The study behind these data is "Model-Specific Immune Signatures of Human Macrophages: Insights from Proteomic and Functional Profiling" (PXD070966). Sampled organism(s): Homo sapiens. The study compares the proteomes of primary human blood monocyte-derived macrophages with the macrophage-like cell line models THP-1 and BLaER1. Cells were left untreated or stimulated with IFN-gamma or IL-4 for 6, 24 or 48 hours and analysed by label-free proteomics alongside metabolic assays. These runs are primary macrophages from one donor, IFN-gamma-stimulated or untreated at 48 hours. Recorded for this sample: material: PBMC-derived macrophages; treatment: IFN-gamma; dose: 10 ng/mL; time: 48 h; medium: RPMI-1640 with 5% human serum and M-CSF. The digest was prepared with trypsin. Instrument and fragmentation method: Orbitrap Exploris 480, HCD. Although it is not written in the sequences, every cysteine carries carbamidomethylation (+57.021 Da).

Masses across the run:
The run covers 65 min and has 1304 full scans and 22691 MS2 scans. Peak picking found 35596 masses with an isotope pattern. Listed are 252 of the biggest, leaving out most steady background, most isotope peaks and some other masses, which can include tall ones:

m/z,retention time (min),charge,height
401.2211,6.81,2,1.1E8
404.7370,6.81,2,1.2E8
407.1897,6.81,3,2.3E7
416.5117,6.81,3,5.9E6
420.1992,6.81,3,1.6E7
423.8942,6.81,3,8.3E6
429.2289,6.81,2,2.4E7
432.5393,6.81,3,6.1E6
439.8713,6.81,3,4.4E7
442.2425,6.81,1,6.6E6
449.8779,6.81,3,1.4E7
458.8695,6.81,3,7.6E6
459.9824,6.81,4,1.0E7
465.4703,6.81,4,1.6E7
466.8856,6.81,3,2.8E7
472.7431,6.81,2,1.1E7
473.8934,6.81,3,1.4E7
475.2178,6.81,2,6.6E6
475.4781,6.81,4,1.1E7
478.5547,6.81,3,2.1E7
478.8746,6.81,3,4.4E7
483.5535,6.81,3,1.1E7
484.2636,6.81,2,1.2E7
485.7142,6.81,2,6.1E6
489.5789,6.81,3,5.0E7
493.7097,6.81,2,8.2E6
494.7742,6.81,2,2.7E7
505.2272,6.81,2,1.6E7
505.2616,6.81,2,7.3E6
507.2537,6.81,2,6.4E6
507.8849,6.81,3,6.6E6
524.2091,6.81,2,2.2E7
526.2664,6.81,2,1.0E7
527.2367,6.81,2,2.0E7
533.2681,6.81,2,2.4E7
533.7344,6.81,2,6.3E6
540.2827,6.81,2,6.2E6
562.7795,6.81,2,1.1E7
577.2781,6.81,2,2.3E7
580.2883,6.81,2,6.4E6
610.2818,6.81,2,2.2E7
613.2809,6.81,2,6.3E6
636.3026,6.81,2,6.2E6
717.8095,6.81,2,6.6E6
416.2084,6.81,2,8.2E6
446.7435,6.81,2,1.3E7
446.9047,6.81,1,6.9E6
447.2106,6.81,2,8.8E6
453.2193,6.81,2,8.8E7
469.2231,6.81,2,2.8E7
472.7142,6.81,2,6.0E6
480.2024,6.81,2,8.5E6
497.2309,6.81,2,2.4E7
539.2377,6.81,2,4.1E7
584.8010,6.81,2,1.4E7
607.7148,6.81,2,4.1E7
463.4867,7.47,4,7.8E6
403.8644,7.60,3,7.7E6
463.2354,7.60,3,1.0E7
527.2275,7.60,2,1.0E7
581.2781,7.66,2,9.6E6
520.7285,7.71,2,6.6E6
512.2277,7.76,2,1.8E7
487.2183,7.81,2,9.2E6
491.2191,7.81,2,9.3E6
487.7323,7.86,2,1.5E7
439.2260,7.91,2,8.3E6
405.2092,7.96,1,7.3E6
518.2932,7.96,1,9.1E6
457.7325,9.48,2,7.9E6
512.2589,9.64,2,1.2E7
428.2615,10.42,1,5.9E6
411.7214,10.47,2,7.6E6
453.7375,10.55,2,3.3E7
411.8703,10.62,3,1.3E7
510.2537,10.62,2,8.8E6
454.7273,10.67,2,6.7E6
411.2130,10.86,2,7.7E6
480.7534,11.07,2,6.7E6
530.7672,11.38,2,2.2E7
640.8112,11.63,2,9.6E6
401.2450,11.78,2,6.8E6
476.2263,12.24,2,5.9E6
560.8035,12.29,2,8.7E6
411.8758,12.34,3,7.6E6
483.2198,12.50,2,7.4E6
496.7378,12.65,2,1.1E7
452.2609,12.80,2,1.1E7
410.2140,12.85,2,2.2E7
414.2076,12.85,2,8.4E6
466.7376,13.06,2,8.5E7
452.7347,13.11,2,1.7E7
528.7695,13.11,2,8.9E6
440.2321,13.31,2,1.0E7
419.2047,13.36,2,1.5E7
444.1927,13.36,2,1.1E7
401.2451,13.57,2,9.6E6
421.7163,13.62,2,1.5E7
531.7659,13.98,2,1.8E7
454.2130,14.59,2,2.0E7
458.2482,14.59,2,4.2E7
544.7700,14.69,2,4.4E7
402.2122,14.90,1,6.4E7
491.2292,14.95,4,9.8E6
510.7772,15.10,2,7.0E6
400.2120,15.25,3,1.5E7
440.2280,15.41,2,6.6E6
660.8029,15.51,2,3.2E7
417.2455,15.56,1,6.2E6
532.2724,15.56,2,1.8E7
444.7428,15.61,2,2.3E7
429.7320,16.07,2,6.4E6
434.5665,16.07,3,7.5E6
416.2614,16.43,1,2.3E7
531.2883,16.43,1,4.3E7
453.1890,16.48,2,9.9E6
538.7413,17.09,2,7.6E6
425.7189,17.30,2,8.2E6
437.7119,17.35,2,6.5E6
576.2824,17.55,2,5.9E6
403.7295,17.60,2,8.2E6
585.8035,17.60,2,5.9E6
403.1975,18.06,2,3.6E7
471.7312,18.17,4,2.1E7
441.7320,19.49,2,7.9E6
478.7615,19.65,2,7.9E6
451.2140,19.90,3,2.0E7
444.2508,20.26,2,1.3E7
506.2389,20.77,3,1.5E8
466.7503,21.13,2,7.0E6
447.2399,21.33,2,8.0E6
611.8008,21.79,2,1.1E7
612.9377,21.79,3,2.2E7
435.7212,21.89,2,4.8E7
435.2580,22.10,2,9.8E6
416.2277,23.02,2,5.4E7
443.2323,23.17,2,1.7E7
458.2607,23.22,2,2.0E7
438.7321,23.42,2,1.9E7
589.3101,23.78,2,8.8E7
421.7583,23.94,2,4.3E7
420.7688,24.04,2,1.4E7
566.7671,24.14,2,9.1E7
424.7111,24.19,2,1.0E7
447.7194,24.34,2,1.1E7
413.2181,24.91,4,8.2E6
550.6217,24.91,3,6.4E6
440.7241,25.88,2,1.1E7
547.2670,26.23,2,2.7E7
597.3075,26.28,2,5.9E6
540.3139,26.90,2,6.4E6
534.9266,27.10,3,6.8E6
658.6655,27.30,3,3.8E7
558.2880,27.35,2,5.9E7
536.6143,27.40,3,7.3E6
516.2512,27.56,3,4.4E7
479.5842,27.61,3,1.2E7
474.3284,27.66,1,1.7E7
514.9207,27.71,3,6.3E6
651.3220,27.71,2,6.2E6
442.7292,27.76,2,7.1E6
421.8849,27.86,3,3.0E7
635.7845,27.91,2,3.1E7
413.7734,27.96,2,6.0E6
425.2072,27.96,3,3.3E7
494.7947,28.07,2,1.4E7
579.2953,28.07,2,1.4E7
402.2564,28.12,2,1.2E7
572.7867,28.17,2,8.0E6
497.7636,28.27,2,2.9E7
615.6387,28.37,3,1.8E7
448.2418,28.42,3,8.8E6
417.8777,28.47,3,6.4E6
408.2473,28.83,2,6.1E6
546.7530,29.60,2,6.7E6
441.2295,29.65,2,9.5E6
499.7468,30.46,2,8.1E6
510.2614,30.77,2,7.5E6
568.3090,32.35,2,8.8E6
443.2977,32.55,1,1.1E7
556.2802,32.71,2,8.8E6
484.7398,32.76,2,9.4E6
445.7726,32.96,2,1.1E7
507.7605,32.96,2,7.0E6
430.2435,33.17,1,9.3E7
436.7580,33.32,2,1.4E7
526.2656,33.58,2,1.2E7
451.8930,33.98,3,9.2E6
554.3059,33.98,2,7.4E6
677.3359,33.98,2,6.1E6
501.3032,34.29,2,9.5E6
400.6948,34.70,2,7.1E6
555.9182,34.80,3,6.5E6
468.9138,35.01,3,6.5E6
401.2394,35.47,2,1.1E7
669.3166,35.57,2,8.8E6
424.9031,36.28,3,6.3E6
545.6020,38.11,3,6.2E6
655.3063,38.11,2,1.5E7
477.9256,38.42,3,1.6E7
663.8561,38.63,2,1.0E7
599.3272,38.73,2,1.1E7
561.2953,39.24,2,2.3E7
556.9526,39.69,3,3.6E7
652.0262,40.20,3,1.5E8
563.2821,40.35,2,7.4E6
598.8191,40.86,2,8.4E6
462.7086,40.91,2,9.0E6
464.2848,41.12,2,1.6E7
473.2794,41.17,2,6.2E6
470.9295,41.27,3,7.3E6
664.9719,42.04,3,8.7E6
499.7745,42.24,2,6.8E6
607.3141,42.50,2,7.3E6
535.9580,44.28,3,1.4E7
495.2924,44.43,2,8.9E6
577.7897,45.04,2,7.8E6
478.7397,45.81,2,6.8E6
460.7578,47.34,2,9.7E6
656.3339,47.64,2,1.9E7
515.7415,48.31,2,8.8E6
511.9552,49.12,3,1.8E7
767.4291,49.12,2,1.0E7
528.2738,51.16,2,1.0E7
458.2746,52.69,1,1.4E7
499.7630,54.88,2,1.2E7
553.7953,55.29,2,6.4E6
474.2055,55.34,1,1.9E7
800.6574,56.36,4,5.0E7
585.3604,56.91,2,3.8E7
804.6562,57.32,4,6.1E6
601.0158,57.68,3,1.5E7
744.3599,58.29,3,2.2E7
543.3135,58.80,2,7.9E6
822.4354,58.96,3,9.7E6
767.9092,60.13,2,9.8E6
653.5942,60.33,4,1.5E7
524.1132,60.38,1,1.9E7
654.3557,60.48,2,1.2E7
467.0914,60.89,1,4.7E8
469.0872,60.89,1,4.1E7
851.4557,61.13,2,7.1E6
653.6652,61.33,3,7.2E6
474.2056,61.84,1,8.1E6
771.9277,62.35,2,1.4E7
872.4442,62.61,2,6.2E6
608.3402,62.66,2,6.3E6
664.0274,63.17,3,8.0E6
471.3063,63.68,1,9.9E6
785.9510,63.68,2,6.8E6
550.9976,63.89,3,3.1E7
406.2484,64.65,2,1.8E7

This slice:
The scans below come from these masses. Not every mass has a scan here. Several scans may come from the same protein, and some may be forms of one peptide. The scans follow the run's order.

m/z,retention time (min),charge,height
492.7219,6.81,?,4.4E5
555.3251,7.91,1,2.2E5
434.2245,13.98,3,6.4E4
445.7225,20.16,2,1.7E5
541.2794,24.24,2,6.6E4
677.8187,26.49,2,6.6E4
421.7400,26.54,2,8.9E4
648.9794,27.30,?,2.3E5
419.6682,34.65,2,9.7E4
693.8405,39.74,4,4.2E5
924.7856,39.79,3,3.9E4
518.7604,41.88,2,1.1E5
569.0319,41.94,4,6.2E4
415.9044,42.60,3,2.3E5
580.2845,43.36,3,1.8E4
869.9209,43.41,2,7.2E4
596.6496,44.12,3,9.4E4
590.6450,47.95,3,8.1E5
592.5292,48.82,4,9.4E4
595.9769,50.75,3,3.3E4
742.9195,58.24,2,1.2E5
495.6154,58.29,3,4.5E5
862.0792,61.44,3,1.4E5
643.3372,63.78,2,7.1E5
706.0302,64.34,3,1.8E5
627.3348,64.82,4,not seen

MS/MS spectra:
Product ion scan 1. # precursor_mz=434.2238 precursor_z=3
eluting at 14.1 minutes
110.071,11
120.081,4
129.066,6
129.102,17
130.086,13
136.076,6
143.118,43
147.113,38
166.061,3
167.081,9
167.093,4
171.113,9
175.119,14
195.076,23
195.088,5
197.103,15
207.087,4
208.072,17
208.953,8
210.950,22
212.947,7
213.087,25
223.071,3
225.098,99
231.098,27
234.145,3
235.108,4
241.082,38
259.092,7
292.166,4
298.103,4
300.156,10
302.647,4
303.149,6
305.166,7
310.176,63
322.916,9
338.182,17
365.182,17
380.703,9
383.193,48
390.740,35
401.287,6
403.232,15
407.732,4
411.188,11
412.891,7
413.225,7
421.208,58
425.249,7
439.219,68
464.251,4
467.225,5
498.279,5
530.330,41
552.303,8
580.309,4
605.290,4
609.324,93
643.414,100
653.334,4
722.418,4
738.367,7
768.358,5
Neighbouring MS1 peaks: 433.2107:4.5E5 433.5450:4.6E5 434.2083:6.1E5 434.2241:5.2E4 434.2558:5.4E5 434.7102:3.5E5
Ranked matches:
- M[+15.9949]ASPATVHLTEK, probability 0.50
- other, probability 0.50
Marked peaks: y5-H2O at 609.324, y1 at 147.113, y1-H2O at 129.102, y1-NH3 at 130.086, H immonium at 110.071, y5-H2O++ at 305.166, prec-CH4SO+++ M+1 at 413.225, prec-CH4SO+++ at 412.891, y9++ at 498.279

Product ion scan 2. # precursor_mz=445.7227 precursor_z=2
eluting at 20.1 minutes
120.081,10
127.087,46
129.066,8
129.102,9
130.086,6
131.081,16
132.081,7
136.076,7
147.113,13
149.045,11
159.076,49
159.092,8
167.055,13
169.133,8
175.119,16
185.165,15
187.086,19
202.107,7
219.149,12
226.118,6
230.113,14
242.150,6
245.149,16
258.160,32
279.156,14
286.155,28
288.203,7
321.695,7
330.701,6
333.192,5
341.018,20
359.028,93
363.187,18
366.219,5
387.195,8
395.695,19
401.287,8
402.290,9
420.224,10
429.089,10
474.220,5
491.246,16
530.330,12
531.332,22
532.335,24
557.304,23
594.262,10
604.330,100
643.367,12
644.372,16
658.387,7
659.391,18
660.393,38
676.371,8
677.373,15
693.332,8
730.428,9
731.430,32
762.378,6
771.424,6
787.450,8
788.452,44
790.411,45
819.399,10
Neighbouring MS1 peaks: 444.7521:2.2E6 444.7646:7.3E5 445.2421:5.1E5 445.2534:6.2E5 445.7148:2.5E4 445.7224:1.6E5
Ranked matches:
- AGNDISWK, probability 0.90
Marked peaks: y1 at 147.113, y3 at 420.224, y7 at 819.399, y1-H2O at 129.102, b2 at 129.066, W immonium at 159.092, y1-NH3 at 130.086, y6 at 762.378, y2 at 333.192
Further peaks fit a co-eluting peptide: TGAQELLR [z=2] - b2 at 159.076, y1 at 175.119, b3 at 230.113, y2 at 288.203, y3 at 401.287, y4 at 530.330, y5 at 658.387

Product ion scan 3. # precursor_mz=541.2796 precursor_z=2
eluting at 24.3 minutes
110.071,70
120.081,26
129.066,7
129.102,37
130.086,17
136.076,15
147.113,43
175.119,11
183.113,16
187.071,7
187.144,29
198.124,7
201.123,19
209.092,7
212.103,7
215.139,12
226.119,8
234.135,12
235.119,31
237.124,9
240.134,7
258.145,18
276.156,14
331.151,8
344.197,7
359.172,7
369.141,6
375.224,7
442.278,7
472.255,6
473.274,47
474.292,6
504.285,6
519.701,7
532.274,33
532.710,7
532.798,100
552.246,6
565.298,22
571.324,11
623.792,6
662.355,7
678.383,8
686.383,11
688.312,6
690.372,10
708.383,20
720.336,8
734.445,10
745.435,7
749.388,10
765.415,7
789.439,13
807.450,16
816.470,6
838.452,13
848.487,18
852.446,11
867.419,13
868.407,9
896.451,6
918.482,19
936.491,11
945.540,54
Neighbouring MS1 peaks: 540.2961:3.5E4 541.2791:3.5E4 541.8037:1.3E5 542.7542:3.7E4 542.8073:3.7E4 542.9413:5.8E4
Ranked matches:
- QTSSIFEAAK, probability 0.99
Marked peaks: y1 at 147.113, y1-H2O at 129.102, prec-H2O++ at 532.274, F immonium at 120.081, y5 at 565.298, y2-NH3 at 201.123, y1-NH3 at 130.086, y8 at 852.446, y6 at 678.383, b2-H2O at 212.103, y7 at 765.415
Further peaks fit a co-eluting peptide: HPNFLVVEK [z=2] - b2 at 235.119, y2 at 276.156, y3 at 375.224, y4 at 474.292, b6 at 708.383, y6 at 734.445, b7 at 807.450, y7 at 848.487, b8 at 936.491, y8 at 945.540

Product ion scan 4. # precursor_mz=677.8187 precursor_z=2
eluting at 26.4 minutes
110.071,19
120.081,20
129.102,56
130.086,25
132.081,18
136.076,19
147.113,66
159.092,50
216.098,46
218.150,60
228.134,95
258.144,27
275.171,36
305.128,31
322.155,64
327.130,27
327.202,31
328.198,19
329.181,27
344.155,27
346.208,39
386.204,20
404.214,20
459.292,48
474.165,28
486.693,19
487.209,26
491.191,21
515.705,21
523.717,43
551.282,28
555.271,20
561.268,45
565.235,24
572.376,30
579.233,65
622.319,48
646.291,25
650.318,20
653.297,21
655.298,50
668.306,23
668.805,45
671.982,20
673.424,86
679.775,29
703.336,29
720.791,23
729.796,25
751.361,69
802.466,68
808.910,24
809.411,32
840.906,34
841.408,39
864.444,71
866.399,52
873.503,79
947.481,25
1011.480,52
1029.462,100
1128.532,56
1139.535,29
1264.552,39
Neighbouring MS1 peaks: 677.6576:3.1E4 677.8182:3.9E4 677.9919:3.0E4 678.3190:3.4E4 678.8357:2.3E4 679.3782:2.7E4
Ranked matches:
- TNQM[+15.9949]LEAFEQK, probability 0.99
Marked peaks: y7 at 864.444, y6 at 751.361, y1 at 147.113, y1-H2O at 129.102, y8 at 1011.480, y5 at 622.319, b2 at 216.098, y9-H2O++ at 561.268, y2 at 275.171, y9 at 1139.535, b4-NH3 at 474.165, y4 at 551.282, b3-NH3 at 327.130, b3 at 344.155, y2-NH3 at 258.144, y1-NH3 at 130.086, y8-CH4SO at 947.481, b4 at 491.191, F immonium at 120.081, y3 at 404.214, y3-H2O at 386.204
Further peaks fit a co-eluting peptide: WYHGHM[+15.9949]SGGQAETLLQAK [z=3] - y2 at 218.150, y3 at 346.208, y4 at 459.292, b3 at 487.209, y5 at 572.376, y6 at 673.424, y7 at 802.466, y8 at 873.503

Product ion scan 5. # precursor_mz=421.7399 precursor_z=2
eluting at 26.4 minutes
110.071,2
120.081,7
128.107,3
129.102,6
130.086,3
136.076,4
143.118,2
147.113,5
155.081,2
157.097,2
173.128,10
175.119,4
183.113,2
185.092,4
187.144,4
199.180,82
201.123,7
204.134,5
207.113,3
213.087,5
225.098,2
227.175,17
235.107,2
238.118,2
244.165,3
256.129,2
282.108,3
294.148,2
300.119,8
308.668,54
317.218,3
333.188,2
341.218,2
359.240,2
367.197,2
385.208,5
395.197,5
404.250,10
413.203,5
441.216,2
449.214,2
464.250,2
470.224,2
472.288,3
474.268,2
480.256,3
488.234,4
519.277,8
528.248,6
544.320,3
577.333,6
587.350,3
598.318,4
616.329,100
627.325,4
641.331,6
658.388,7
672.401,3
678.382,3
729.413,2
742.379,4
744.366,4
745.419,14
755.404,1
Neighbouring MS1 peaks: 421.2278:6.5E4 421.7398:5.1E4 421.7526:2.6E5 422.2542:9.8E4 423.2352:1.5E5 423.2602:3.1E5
Ranked matches:
- PSALDAIR, probability 0.90
Marked peaks: y7 at 745.419, y6 at 658.388, b2 at 185.092, y1 at 175.119, y5 at 587.350, a2 at 157.097, y3 at 359.240, b3 at 256.129, y4 at 474.268, b3-H2O at 238.118

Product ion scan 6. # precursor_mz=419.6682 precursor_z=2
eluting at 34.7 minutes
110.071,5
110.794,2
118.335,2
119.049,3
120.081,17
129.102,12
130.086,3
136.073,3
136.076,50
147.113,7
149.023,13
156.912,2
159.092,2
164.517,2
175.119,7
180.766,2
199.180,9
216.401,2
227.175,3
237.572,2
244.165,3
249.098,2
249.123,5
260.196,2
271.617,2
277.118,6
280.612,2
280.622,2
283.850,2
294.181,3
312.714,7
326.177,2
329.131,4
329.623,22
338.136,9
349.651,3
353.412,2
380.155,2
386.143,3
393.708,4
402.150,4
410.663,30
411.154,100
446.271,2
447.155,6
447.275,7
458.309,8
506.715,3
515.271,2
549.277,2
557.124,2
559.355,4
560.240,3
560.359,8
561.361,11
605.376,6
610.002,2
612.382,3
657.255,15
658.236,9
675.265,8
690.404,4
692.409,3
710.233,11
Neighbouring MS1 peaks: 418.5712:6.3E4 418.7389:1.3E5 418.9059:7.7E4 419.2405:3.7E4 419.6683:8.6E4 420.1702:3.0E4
Ranked matches: unassigned

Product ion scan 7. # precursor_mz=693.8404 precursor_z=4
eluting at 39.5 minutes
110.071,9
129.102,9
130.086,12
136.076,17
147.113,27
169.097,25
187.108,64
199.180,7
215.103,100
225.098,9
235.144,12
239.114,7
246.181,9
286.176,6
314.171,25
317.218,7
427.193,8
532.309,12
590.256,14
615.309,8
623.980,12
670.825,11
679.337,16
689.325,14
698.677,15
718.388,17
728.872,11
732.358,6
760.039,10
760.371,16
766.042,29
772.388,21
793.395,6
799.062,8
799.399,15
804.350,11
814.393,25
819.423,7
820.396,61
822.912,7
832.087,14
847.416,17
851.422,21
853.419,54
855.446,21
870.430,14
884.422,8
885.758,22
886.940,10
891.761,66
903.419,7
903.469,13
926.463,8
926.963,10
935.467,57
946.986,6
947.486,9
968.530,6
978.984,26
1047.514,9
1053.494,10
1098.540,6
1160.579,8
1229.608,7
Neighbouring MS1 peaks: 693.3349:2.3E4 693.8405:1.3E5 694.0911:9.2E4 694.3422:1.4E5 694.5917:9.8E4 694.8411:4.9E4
Ranked matches:
- VDVYTTHSPAGTSVQNM[+15.9949]LHWSQAVK, probability 0.99
Marked peaks: b2 at 215.103, y24+++ at 891.761, a2 at 187.108, y22+++ at 820.396, y17++ at 935.467, y23+++ at 853.419, y21+++ at 766.042, y1 at 147.113, y18++ at 978.984, y14-NH3++ at 814.393, b3 at 314.171, internal PA at 169.097, y15++ at 851.422, y7 at 855.446, y6 at 718.388, Y immonium at 136.076, y19+++ at 698.677, y17-CH4SO++ at 903.469, y17+++ at 623.980, y1-NH3 at 130.086, y5 at 532.309, y11-NH3++ at 670.825, y12++ at 728.872, y16++ at 886.940, b10-H2O at 1053.494, y17-H2O++ M+1 at 926.963, y1-H2O at 129.102, y18-CH4SO++ M+1 at 947.486, y2 at 246.181, y19++ at 1047.514, H immonium at 110.071, internal HS at 225.098, y17-H2O++ at 926.463, y10++ at 615.309, internal TTHS at 427.193, internal TH at 239.114, y10 at 1229.608, y15-CH4SO++ at 819.423, y14++ at 822.912, y3 at 317.218, b8 at 903.419, y8 at 968.530, y18-CH4SO++ at 946.986, a3 at 286.176, y9-NH3 at 1098.540, y20+++ at 732.358

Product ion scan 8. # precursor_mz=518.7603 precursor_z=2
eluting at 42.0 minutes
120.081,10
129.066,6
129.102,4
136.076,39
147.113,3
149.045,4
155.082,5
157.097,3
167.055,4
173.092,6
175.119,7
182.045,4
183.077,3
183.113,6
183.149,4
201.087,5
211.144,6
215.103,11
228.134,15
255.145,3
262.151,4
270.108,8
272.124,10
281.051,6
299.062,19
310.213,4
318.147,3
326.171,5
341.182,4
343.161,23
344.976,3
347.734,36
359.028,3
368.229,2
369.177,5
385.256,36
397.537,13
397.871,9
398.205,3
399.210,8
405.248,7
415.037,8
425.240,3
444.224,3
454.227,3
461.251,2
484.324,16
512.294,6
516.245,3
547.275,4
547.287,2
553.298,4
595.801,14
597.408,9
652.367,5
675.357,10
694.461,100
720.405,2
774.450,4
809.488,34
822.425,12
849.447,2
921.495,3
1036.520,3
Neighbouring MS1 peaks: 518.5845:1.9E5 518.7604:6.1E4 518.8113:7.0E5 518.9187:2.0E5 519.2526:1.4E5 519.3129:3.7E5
Ranked matches:
- DM[+15.9949]SIIQWK, probability 0.90
Marked peaks: y6 at 774.450, y1-H2O at 129.102, y3-NH3 at 444.224, y7 at 921.495, y1 at 147.113, prec at 1036.520, y3 at 461.251

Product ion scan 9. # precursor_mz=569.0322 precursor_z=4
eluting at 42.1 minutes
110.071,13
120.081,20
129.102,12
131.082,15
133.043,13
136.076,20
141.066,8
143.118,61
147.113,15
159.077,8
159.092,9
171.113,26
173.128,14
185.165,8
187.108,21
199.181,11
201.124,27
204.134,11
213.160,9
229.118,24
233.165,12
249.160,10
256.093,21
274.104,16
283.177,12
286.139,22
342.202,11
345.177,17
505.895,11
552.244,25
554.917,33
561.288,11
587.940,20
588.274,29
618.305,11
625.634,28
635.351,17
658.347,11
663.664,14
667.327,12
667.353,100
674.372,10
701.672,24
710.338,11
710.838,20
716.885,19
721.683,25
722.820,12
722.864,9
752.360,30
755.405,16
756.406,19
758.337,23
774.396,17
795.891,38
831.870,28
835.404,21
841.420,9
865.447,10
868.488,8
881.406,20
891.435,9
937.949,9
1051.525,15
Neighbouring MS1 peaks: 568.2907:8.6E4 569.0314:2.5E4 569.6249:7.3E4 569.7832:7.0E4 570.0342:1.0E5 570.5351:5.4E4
Ranked matches: unidentified

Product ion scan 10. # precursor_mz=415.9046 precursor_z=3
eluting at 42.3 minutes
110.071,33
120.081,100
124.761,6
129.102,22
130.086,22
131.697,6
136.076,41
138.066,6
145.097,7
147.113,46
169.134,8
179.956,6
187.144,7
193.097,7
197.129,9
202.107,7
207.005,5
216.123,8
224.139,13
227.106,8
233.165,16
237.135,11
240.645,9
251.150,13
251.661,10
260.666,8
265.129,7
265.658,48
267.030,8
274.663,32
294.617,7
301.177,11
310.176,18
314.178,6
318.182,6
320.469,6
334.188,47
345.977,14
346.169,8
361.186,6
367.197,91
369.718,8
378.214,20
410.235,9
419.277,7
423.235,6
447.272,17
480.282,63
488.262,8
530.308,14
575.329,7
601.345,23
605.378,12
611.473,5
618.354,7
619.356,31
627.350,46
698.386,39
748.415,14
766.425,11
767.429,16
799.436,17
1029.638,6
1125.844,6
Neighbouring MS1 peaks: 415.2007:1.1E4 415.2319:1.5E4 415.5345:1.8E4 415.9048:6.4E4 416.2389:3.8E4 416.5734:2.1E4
Ranked matches:
- PVHLTAFLGYK, probability 0.99
Marked peaks: F immonium at 120.081, y3 at 367.197, y4 at 480.282, b5-H2O++ at 265.658, b3 at 334.188, y1 at 147.113, y5 at 627.350, Y immonium at 136.076, y6 at 698.386, H immonium at 110.071, b5++ at 274.663, b6 at 619.356, b6-H2O at 601.345, y1-NH3 at 130.086, y1-H2O at 129.102, y2 at 310.176, y7 at 799.436, b4 at 447.272, b7-H2O at 748.415, b5-H2O at 530.308, b4++ at 224.139, internal HL at 251.150, internal VH at 237.135, b7 at 766.425, b6-H2O++ at 301.177, b2 at 197.129, y4++ at 240.645, a2 at 169.134, a4 at 419.277, y5++ at 314.178, internal HLTA at 423.235, internal FLG at 318.182

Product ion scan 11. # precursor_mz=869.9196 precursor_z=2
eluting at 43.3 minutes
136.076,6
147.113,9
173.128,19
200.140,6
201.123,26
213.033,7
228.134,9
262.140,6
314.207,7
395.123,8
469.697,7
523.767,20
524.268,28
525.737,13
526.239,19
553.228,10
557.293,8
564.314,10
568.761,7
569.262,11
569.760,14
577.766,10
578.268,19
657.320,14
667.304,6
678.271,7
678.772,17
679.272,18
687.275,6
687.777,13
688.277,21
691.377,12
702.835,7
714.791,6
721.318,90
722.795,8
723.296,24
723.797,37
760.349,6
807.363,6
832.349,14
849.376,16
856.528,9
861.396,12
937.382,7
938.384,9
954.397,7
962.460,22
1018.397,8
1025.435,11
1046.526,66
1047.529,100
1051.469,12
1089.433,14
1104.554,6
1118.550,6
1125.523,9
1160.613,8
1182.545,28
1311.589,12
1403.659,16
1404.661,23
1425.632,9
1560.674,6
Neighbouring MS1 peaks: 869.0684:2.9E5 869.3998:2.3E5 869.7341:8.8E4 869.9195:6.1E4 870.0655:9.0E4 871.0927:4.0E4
Ranked matches:
- SLLNEGYLQPAGDM[+15.9949]SK, probability 0.99
Marked peaks: y7 at 721.318, y11 at 1182.545, b2 at 201.123, y9 at 962.460, a2 at 173.128, y8 at 849.376, y7-CH4SO at 657.320, y8-NH3 at 832.349, y12 at 1311.589, y5 at 553.228, y13 at 1425.632, y10 at 1125.523, y1 at 147.113, b5 at 557.293, b3 at 314.207, Y immonium at 136.076, b7-NH3 at 760.349, y11-CH4SO at 1118.550

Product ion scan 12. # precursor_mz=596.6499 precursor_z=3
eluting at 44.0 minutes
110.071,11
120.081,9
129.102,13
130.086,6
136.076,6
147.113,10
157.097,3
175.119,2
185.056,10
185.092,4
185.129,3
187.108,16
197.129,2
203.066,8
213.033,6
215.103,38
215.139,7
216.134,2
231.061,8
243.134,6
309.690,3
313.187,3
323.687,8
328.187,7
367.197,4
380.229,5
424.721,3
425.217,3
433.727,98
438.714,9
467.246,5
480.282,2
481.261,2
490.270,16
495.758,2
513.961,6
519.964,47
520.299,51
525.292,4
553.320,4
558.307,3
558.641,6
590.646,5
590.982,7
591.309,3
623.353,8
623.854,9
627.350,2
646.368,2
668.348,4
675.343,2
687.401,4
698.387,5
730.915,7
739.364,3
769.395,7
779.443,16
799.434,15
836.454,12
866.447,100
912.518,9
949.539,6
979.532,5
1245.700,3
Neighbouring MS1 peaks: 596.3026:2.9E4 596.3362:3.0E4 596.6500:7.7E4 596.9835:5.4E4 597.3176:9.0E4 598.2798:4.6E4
Compared with scan 10, this peptide measures about 542.24 Da heavier. The peaks in common include that scan's y1, y3, y4, y5, y6 and y7. Moved by the same mass: scan 10's b2 to 739.364 (b7 here).
Ranked matches:
- DDPSKPVHLTAFLGYK, probability 0.99
Marked peaks: y14+++ M+1 at 520.299, y14+++ at 519.964, y14++ at 779.443, y7 at 799.434, y1-H2O at 129.102, H immonium at 110.071, y1 at 147.113, y8 at 912.518, b8++ at 438.714, F immonium at 120.081, y11++ M+1 at 623.854, b2 at 231.061, a2 at 203.066, y11++ at 623.353, y13++ at 730.915, prec-H2O+++ M+1 at 590.982, Y immonium at 136.076, y15+++ M+1 at 558.641, y1-NH3 at 130.086, y6 at 698.387, prec-H2O+++ at 590.646, y12++ at 687.401, y3 at 367.197, y9++ at 525.292, y11 at 1245.700, y15+++ at 558.307, internal PSK at 313.187, b7 at 739.364, y4 at 480.282, internal PSKPVH at 646.368, y5 at 627.350

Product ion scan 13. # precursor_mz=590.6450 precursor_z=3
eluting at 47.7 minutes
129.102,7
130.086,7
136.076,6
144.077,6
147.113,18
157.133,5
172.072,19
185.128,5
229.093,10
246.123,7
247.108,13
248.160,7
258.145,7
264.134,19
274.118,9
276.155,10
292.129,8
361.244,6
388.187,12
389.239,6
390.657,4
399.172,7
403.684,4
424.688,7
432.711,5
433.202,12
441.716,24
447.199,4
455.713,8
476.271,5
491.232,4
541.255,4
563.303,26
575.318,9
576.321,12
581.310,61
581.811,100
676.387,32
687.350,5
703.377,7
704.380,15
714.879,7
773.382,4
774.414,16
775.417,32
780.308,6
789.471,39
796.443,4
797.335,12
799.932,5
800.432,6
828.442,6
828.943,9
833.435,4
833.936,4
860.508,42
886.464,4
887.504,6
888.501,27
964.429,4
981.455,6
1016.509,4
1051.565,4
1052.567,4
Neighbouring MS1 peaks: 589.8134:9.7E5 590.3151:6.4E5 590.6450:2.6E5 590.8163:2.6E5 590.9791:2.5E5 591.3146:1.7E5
Ranked matches:
- NGGLGHM[+15.9949]NIALLSDLTK, probability 0.99
Marked peaks: y8 at 860.508, y7 at 789.471, y6 at 676.387, y5 at 563.303, b2 at 172.072, y1 at 147.113, b8 at 797.335, b3 at 229.093, y16++ M+1 at 828.943, b9++ at 455.713, y13++ at 714.879, y2 at 248.160, b8++ at 399.172, y1-NH3 at 130.086, y1-H2O at 129.102, y15++ M+1 at 800.432, b8-NH3 at 780.308, y16++ at 828.442, y3 at 361.244, b10 at 981.455, a2 at 144.077, y15++ at 799.932, y4 at 476.271, b8-NH3++ at 390.657, y16-CH4SO++ at 796.443, b10-NH3 at 964.429, b10++ at 491.232, b9-NH3++ at 447.199

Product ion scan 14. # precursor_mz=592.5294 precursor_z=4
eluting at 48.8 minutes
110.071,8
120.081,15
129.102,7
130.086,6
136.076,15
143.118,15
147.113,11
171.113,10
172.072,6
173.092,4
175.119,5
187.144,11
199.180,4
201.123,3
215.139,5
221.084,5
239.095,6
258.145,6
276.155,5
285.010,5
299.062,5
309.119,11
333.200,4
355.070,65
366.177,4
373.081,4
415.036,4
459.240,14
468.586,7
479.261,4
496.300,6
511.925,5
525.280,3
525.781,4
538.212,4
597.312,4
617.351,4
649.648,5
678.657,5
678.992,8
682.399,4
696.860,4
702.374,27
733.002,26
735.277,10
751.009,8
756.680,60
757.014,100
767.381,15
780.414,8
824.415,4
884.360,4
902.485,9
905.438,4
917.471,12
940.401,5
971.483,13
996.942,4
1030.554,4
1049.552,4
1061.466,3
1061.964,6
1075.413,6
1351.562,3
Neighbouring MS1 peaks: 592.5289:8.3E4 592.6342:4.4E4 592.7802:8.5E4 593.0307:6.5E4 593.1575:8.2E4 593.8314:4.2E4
Ranked matches:
- VAM[+31.9898]SHFEPNEYIHYDLLEK, probability 0.85
- other, probability 0.15
Marked peaks: y18+++ M+1 at 757.014, y18+++ at 756.680, y17+++ at 733.002, a2 at 143.118, F immonium at 120.081, Y immonium at 136.076, y12++ at 767.381, y7++ at 459.240, y7 at 917.471, y1 at 147.113, b2 at 171.113, H immonium at 110.071, y6 at 780.414, y16+++ M+1 at 678.992, y1-H2O at 129.102, y1-NH3 at 130.086, y2-H2O at 258.145, y15+++ at 649.648, y16+++ at 678.657, y12+++ at 511.925, y2 at 276.155, y8 at 1030.554, y5 at 617.351, y9++ at 597.312, y14++ at 905.438

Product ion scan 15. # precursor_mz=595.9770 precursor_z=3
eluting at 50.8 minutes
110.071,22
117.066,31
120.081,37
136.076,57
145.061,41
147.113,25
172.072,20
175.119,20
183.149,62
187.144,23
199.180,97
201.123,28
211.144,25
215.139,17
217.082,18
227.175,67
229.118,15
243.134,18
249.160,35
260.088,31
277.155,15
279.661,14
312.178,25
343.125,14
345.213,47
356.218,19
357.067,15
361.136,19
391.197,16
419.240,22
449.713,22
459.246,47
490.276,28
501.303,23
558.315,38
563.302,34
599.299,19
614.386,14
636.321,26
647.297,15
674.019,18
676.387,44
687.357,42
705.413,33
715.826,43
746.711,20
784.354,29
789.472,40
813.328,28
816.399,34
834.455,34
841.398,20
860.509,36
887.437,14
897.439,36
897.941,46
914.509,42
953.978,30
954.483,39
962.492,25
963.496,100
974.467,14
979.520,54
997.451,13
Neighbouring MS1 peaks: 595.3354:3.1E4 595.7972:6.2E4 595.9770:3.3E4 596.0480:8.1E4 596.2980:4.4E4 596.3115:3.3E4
Ranked matches:
- NGGLGH[+15.9949]M[+15.9949]NIALLSDLTK, probability 0.35
- other, probability 0.65
Marked peaks: y4-NH3 at 459.246, y6 at 676.387, y7 at 789.472, y8 at 860.509, y5 at 563.302, b8 at 813.328, y1 at 147.113, H immonium at 110.071, b2 at 172.072, b10 at 997.451

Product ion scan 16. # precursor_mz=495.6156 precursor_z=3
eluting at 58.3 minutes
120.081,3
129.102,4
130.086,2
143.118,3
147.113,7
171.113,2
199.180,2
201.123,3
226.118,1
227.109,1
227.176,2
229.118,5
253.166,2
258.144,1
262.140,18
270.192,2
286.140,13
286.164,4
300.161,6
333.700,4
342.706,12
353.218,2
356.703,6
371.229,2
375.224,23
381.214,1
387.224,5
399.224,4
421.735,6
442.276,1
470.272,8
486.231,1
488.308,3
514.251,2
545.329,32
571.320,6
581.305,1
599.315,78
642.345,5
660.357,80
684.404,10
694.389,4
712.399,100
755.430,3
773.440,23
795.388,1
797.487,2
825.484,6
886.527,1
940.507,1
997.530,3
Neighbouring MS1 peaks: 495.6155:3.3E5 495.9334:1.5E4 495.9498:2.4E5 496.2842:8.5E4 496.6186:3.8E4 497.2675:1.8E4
Ranked matches:
- IRAEELLDGILDK, probability 0.99
Marked peaks: b6 at 712.399, y6 at 660.357, b5 at 599.315, y5 at 545.329, y3 at 375.224, y7 at 773.440, y2 at 262.140, internal LDG at 286.140, a6 at 684.404, b4 at 470.272, y1 at 147.113, a5 at 571.320, b7 at 825.484, b6++ at 356.703, b5++ at 300.161, y7++ at 387.224, internal LD at 229.118, y6-H2O at 642.345, b6-H2O at 694.389, internal LLDG at 399.224, y1-H2O at 129.102, y4 at 488.308, b9 at 997.530, y7-H2O at 755.430, internal GI-CO at 143.118, internal LD-CO at 201.123, y1-NH3 at 130.086, a7 at 797.487, internal LL-CO at 199.180, internal GI at 171.113, b2 at 270.192, b2-NH3 at 253.166, internal LL at 227.176, y8 at 886.527, a4 at 442.276, internal RAEE at 486.231, b5-H2O at 581.305, b8 at 940.507

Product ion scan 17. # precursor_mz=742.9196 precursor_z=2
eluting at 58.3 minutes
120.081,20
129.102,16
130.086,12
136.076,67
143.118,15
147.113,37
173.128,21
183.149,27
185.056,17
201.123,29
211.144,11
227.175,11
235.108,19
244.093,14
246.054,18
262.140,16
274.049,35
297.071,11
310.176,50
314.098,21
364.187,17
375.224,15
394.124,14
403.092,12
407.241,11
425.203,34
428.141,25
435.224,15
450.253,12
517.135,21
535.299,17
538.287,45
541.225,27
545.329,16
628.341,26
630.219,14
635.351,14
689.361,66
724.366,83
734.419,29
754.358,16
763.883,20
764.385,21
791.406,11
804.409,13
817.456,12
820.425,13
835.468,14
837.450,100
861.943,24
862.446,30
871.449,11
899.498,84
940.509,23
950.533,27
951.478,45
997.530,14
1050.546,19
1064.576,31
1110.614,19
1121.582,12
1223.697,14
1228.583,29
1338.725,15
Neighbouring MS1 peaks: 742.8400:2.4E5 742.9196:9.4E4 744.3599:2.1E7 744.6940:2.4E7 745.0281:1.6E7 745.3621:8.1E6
Same neutral mass as scan 16, at another charge and at about the same time. Recurring here: scan 16's b8, b9, y1, y2, y3 and y5.
Ranked matches:
- IRAEELLDGILDK, probability 0.90
Marked peaks: y1 at 147.113, b8 at 940.509, b10 at 1110.614, y5 at 545.329, y2 at 262.140, y1-H2O at 129.102, y3 at 375.224, b12 at 1338.725, b11 at 1223.697, b9 at 997.530, y1-NH3 at 130.086
Further peaks fit a co-eluting peptide: SIYAVFESDVNLK [z=2] - b2 at 201.123, b3 at 364.187, b4 at 435.224, y7 at 804.409, y8 at 951.478, y9 at 1050.546, y10 at 1121.582

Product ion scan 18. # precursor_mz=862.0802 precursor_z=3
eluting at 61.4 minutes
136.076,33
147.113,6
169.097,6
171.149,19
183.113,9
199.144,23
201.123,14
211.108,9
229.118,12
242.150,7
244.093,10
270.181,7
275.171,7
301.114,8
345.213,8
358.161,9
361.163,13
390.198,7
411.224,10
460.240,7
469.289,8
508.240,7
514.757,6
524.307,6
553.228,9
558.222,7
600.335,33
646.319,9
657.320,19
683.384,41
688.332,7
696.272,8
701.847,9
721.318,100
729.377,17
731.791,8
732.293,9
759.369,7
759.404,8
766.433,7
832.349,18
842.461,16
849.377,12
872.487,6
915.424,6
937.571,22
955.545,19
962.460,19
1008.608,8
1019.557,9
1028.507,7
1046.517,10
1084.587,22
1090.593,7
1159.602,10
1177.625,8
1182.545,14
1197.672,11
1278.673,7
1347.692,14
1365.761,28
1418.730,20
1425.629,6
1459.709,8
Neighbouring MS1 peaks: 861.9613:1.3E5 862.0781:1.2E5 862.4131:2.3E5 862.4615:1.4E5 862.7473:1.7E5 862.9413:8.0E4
Against scan 11, this peptide measures about 845.39 Da heavier. Recurring here: scan 11's y1, y5, y7, y8, y9, y11 and y13. Shifted by that mass: scan 11's b2 to 1046.517 (b10 here), b3 to 1159.602 (b11 here).
Ranked matches:
- QEGLM[+15.9949]IASSLLNEGYLQPAGDM[+15.9949]SK, probability 0.90
Marked peaks: y7 at 721.318, Y immonium at 136.076, y9 at 962.460, y7-CH4SO at 657.320, y8-NH3 at 832.349, y11 at 1182.545, y7++ at 361.163, y8 at 849.377, b11 at 1159.602, b10 at 1046.517, internal AGD at 244.093, y5 at 553.228, b14 at 1459.709, internal NEG at 301.114, b5-NH3 at 558.222, b7 at 759.369, b10-H2O at 1028.507, b6 at 688.332, b9-H2O at 915.424, y1 at 147.113, y13 at 1425.629
Further peaks fit a co-eluting peptide: EVEPALELLEPIDQK [z=2] - b2 at 229.118, y2 at 275.171, b3 at 358.161, y3 at 390.198, y5 at 600.335, y6 at 729.377, y7 at 842.461, y8 at 955.545, y9 at 1084.587, y10 at 1197.672, y12 at 1365.761

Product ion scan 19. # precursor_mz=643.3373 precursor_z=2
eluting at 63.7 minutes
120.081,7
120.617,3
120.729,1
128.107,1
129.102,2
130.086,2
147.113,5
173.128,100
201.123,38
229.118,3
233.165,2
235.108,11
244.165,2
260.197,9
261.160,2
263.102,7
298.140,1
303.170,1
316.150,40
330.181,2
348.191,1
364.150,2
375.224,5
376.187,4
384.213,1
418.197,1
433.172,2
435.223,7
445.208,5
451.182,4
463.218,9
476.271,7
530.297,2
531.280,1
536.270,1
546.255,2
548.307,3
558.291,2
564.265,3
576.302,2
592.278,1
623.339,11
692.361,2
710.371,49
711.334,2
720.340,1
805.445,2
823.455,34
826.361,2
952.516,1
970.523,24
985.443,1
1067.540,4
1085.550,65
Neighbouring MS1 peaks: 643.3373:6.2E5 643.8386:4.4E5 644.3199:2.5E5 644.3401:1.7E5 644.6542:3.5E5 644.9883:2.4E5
Ranked matches:
- SLDFLSFTDLK, probability 0.99
Marked peaks: a2 at 173.128, y9 at 1085.550, y6 at 710.371, b3 at 316.150, b2 at 201.123, y7 at 823.455, y8 at 970.523, internal SF at 235.108, y5 at 623.339, y2 at 260.197, b4 at 463.218, y4 at 476.271, F immonium at 120.081, a4 at 435.223, internal DF at 263.102, b4-H2O at 445.208, y3 at 375.224, y1 at 147.113, internal LDF at 376.187, internal SFTD at 451.182, y9-H2O at 1067.540, internal LD at 229.118, a5 at 548.307, y6-H2O at 692.361, internal FL-CO at 233.165, b5 at 576.302, y1-NH3 at 130.086, internal FTD at 364.150, y1-H2O at 129.102, internal FL at 261.160, b5-H2O at 558.291, internal FLS-H2O at 330.181, y7-H2O at 805.445, internal FLS at 348.191, y8-H2O at 952.516, b3-H2O at 298.140, y5-H2O++ at 303.170

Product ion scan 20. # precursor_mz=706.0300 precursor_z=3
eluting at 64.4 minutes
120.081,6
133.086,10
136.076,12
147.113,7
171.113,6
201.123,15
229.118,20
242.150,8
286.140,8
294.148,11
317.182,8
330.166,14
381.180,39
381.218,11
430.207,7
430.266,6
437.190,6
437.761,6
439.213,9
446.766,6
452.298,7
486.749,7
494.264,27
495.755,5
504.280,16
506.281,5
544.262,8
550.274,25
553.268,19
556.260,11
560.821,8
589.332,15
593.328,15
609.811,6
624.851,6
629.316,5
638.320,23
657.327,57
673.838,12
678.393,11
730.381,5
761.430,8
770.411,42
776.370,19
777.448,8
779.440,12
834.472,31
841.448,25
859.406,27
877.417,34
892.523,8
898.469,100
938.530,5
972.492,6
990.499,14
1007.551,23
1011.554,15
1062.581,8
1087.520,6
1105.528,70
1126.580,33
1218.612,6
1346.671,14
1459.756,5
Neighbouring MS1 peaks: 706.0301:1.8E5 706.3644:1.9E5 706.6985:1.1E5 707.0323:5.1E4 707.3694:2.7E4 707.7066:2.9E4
Ranked matches:
- S[+79.9663]IRLPETIDLGALYLSM[+15.9949]K, probability 0.95
Marked peaks: y8 at 898.469, b9 at 1105.528, y5 at 657.327, y6 at 770.411, y3 at 381.180, b7 at 877.417, y10 at 1126.580, y8-CH4SO at 834.472, b7-H2O at 859.406, y4 at 494.264, b4 at 550.274, y7 at 841.448, b9-H3PO4 at 1007.551, b11++ at 638.320, internal ID at 229.118, b6 at 776.370, b9++ at 553.268, b9-H3PO4++ at 504.280, internal LS at 201.123, y5-CH4SO at 593.328, y9 at 1011.554, b11-H3PO4++ at 589.332, internal TID at 330.166, b12 at 1346.671, b8 at 990.499, b7-H3PO4 at 779.440, b12++ at 673.838, Y immonium at 136.076, internal PETID at 556.260, b6-H3PO4 at 678.393, y2 at 294.148, b7++ at 439.213, y10-CH4SO at 1062.581, b10-H3PO4++ at 560.821, y3-CH4SO at 317.182, internal DLG at 286.140, internal LGA at 242.150, b9-H2O++ at 544.262, b8-H3PO4 at 892.523, y7-CH4SO at 777.448, y1 at 147.113, b4-H3PO4 at 452.298, b8-H2O++ at 486.749, b7-H2O++ at 430.207, b12-H3PO4++ at 624.851, y4-CH4SO at 430.266, b9-H2O at 1087.520, internal LG at 171.113, b8-H3PO4++ at 446.766, b3 at 437.190, b8-H2O at 972.492, b10++ at 609.811, b10 at 1218.612, b5-H2O at 629.316, b13++ at 730.381, b8++ at 495.755, y9++ at 506.281, b13 at 1459.756

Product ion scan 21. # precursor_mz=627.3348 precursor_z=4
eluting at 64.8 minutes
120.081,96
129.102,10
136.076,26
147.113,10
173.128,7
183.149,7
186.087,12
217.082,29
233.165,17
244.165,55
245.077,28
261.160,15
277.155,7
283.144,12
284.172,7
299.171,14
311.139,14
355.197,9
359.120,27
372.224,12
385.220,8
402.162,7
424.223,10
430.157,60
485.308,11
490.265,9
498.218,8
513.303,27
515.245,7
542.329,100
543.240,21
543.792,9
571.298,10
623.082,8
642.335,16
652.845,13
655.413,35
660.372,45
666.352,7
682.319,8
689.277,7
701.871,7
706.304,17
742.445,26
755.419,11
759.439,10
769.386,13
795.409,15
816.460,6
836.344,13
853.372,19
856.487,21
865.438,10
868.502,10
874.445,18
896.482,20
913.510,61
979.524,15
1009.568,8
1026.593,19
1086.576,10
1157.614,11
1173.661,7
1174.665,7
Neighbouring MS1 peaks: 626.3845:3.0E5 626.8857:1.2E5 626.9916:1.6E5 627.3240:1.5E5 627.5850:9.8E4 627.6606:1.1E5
Ranked matches:
- KVDAVFVGTGDLFAAM[+15.9949]LLAWTHK, probability 0.99
Marked peaks: F immonium at 120.081, b6 at 660.372, b5 at 513.303, y16++ at 874.445, y5 at 642.335, y14++ at 795.409, y11++ at 652.845, y10 at 1157.614, y6 at 755.419, y7 at 868.502, y1-H2O at 129.102, y16-H2O++ at 865.438, b7 at 759.439, y4 at 571.298, y1 at 147.113, y9 at 1086.576, y9++ at 543.792, prec-NH3++++ at 623.082, y3 at 385.220, b14-H2O++ at 701.871, b13-H2O++ at 666.352, y2 at 284.172, b8 at 816.460
Further peaks fit a co-eluting peptide: DENAIYFLGNSLGLQPK [z=3] - y2 at 244.165, b2 at 245.077, b3 at 359.120, y3 at 372.224, b4 at 430.157, y4 at 485.308, y5 at 542.329, b5 at 543.240, y6 at 655.413, b6 at 706.304, y7 at 742.445, b7 at 853.372, y8 at 856.487, y9 at 913.510, y10 at 1026.593, y11 at 1173.661

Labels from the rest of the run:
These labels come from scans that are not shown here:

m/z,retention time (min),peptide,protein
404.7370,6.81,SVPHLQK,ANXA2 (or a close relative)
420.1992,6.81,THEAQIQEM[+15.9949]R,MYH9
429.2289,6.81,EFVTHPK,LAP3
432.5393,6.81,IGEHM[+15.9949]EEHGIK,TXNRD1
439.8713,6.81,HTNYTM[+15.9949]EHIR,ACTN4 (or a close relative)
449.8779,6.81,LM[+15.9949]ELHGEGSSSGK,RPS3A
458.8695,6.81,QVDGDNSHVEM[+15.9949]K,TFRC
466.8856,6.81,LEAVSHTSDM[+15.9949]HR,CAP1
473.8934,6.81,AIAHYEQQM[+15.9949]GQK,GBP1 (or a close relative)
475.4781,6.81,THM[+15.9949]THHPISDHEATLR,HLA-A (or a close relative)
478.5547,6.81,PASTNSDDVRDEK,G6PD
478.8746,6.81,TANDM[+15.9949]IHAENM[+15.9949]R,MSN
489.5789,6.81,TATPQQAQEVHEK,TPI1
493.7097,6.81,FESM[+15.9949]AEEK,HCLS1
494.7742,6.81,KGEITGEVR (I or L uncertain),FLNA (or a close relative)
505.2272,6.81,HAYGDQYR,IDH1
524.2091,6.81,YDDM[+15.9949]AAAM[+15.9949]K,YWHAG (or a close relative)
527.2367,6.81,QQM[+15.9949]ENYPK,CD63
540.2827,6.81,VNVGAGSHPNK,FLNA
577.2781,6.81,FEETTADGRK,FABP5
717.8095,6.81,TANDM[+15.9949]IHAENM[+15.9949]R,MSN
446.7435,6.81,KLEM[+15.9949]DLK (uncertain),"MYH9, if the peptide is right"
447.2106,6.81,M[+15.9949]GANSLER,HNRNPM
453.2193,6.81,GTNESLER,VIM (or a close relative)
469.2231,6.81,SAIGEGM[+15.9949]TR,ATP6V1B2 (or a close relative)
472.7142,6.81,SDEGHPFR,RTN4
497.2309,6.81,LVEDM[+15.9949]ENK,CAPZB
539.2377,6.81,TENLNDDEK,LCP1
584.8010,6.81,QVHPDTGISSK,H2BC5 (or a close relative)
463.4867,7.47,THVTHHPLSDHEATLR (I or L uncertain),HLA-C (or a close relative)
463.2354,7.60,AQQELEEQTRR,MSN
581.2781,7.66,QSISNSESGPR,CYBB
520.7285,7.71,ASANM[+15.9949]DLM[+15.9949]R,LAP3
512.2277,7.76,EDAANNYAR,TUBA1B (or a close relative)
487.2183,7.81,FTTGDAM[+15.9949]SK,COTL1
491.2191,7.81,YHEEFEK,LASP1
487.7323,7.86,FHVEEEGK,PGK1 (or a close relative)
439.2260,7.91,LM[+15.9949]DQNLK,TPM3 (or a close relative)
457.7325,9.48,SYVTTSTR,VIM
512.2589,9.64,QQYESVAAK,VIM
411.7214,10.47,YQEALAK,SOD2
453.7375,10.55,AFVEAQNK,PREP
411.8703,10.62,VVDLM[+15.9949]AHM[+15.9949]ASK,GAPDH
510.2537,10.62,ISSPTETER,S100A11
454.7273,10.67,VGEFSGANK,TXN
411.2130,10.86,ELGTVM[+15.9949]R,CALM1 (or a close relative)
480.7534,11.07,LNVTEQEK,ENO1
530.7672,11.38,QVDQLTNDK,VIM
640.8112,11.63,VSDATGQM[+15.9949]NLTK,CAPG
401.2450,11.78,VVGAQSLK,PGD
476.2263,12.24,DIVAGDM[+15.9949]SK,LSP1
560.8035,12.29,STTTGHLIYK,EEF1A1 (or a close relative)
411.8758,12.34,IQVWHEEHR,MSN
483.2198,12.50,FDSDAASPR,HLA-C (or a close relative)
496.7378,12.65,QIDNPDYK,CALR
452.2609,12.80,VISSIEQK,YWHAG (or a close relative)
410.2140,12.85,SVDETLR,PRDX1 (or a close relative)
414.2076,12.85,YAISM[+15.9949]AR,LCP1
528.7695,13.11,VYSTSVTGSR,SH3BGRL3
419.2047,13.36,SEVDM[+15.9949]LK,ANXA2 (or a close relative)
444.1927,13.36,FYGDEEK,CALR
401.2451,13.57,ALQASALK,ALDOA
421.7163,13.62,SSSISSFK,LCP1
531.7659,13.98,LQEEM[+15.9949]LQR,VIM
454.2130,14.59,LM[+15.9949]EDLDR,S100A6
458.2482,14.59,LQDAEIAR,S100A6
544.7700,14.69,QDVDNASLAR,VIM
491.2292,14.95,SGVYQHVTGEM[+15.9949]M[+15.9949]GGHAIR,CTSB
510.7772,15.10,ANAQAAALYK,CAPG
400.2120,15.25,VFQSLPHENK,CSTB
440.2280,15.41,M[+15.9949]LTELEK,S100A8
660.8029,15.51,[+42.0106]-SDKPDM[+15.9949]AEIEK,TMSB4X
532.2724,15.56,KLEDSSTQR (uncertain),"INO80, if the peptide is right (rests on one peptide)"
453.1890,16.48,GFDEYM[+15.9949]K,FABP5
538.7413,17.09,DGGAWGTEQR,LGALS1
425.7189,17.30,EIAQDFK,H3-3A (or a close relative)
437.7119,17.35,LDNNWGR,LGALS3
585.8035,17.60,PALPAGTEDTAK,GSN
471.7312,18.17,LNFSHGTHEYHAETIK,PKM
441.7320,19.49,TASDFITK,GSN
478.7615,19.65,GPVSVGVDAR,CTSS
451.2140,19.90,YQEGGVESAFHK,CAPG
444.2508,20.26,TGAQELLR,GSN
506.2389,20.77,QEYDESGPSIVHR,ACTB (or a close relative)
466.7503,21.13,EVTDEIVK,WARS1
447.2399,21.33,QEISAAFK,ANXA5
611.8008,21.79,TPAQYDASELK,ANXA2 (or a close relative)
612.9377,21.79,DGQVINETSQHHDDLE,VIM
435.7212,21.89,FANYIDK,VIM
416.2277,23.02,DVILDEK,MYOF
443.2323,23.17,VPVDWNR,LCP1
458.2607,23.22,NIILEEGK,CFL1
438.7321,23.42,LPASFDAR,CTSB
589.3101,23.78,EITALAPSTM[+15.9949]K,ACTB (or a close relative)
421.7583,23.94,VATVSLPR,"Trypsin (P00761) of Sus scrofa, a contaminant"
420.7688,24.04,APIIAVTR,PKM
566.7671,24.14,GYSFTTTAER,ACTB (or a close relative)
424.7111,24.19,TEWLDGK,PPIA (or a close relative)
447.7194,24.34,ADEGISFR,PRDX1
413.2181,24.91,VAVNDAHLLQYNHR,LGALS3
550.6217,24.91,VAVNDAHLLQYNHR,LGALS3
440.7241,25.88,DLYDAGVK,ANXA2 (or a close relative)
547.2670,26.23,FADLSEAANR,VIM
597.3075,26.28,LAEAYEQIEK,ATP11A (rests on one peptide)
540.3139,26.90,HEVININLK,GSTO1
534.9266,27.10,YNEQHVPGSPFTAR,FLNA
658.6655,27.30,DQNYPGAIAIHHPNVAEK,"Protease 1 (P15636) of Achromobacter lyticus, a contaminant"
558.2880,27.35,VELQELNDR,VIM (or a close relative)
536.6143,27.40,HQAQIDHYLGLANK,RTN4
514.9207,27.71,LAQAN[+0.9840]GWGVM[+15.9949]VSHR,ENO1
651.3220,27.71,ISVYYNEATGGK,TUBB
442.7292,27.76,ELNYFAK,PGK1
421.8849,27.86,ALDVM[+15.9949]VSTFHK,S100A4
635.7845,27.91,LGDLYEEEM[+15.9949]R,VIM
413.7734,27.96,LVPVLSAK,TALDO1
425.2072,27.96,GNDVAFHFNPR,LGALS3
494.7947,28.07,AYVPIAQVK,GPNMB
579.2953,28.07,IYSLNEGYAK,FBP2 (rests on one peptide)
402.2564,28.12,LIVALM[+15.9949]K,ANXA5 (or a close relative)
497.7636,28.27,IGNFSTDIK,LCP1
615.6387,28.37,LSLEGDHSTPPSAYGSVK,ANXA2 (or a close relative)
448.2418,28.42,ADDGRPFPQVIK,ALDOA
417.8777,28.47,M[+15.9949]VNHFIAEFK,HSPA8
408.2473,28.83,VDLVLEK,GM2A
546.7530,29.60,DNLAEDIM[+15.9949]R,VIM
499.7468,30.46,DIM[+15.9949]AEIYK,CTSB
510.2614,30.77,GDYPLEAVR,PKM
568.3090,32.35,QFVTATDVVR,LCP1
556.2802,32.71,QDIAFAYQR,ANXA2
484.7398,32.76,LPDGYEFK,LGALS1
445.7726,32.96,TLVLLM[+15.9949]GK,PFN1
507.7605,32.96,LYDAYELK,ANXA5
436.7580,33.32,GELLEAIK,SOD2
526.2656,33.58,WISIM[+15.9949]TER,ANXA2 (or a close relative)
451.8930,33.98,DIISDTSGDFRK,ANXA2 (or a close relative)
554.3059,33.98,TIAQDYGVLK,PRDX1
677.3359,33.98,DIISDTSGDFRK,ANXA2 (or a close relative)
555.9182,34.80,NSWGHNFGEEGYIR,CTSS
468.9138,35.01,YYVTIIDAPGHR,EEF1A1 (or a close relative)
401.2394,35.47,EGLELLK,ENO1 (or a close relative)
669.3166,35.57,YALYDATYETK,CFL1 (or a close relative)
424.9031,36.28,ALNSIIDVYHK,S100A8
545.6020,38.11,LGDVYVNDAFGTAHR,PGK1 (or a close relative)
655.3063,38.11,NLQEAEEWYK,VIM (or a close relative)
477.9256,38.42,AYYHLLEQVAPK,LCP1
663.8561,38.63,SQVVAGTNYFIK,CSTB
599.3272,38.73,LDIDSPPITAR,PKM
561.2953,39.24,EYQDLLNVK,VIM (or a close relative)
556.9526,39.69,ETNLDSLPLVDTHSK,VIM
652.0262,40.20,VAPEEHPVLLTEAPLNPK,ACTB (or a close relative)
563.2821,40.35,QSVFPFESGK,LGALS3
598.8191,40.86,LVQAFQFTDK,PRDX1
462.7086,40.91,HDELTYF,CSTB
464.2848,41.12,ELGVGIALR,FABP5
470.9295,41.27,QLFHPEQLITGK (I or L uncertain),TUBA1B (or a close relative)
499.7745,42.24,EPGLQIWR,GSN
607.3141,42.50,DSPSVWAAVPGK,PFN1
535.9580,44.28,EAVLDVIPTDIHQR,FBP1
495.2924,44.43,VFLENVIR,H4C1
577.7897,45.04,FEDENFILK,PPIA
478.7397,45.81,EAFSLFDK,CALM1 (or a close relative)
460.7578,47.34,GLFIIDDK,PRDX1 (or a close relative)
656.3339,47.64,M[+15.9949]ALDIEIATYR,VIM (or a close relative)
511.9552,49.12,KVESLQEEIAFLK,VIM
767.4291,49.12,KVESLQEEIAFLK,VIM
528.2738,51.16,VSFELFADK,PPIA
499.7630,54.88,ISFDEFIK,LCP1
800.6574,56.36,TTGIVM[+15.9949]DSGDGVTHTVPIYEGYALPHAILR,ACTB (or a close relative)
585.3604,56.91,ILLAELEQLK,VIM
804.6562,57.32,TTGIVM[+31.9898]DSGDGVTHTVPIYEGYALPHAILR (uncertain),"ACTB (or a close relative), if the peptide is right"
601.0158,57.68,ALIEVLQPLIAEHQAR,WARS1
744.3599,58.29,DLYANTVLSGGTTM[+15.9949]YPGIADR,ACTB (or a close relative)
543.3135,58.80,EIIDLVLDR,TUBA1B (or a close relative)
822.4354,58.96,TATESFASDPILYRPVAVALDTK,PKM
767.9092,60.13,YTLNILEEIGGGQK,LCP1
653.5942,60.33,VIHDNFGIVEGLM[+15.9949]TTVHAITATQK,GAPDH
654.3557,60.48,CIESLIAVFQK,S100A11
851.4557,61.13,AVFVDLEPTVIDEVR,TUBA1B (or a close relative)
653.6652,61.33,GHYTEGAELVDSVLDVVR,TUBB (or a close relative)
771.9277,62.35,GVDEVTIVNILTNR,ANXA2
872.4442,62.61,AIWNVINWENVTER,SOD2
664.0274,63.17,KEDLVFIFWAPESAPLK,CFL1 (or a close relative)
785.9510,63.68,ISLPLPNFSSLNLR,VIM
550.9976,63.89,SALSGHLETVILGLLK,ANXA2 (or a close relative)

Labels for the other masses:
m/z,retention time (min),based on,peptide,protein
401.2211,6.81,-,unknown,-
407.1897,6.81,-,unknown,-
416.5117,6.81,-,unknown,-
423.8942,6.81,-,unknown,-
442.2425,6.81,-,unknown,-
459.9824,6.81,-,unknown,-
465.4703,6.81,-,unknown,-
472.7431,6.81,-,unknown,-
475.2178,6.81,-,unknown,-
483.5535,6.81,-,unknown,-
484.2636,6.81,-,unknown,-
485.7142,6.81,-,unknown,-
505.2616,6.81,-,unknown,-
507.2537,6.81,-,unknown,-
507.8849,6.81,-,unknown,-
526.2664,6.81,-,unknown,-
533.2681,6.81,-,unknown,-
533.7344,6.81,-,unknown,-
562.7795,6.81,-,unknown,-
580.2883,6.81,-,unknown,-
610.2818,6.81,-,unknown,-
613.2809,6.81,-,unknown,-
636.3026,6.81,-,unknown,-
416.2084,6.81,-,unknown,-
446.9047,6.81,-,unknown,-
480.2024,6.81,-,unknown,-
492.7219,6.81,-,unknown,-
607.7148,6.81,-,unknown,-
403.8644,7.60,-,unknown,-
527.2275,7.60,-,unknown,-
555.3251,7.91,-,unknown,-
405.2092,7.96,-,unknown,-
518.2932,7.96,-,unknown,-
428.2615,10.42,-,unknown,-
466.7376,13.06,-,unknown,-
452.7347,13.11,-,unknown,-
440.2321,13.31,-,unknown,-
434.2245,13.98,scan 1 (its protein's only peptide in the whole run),M[+15.9949]ASPATVHLTEK (only a guess),"MYOF, if the peptide is right (rests on one peptide)"
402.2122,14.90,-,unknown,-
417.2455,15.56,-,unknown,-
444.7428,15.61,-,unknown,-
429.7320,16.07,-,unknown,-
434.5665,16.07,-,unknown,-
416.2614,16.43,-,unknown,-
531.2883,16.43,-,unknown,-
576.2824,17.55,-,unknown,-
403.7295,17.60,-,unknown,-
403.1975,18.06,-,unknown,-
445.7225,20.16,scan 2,AGNDISWK,SIGLEC7
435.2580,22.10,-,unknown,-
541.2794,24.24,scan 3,QTSSIFEAAK,PNPLA6
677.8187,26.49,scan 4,TNQM[+15.9949]LEAFEQK,NPL
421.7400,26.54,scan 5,PSALDAIR,RTN1
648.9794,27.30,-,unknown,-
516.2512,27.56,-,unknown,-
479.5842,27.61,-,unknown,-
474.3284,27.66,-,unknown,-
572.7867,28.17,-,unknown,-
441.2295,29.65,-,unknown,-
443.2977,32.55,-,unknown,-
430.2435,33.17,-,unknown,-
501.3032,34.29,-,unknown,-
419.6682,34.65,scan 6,unknown,-
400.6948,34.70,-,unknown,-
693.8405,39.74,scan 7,VDVYTTHSPAGTSVQNM[+15.9949]LHWSQAVK,LIPA
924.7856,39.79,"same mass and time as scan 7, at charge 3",VDVYTTHSPAGTSVQNM[+15.9949]LHWSQAVK,LIPA
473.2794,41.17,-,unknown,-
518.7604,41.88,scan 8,DM[+15.9949]SIIQWK,EML4
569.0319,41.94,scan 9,unknown,-
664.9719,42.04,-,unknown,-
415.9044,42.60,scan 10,PVHLTAFLGYK,RPL3 (or a close relative)
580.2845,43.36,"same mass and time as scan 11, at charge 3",SLLNEGYLQPAGDM[+15.9949]SK,PLEK
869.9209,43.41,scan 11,SLLNEGYLQPAGDM[+15.9949]SK,PLEK
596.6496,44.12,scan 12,DDPSKPVHLTAFLGYK,RPL3
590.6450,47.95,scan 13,NGGLGHM[+15.9949]NIALLSDLTK,PRDX3
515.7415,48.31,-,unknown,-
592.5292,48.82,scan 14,VAM[+31.9898]SHFEPNEYIHYDLLEK,ACO2
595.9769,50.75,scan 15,NGGLGH[+15.9949]M[+15.9949]NIALLSDLTK (only a guess),"PRDX3, if the peptide is right"
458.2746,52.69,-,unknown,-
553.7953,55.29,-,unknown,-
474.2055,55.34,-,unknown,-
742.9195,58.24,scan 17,IRAEELLDGILDK,NPL
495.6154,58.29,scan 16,IRAEELLDGILDK,NPL
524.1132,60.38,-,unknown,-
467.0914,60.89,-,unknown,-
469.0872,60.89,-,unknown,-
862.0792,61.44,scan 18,QEGLM[+15.9949]IASSLLNEGYLQPAGDM[+15.9949]SK,PLEK
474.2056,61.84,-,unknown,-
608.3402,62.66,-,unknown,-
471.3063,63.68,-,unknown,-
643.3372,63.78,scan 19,SLDFLSFTDLK,NPL
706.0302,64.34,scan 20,S[+79.9663]IRLPETIDLGALYLSM[+15.9949]K,PLEK
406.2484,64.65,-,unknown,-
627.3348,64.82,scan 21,KVDAVFVGTGDLFAAM[+15.9949]LLAWTHK,PDXK

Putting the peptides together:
- Scans 4, 16, 17 and 19: 3 peptides of N-acetylneuraminate lyase (NPL, Q9BXD5). These scans cover residues 153-165, 227-237 and 302-312 of its 320 residues.
- Scans 10 and 12: 2 peptides of Large ribosomal subunit protein uL3 (RPL3, P39023). These scans cover residues 35-50 of its 403 residues. 1 of the peptides could also come from a close relative.
- Scans 11, 18 and 20: 3 peptides of Pleckstrin (PLEK, P08567). These scans cover residues 117-134 and 175-198 of its 350 residues.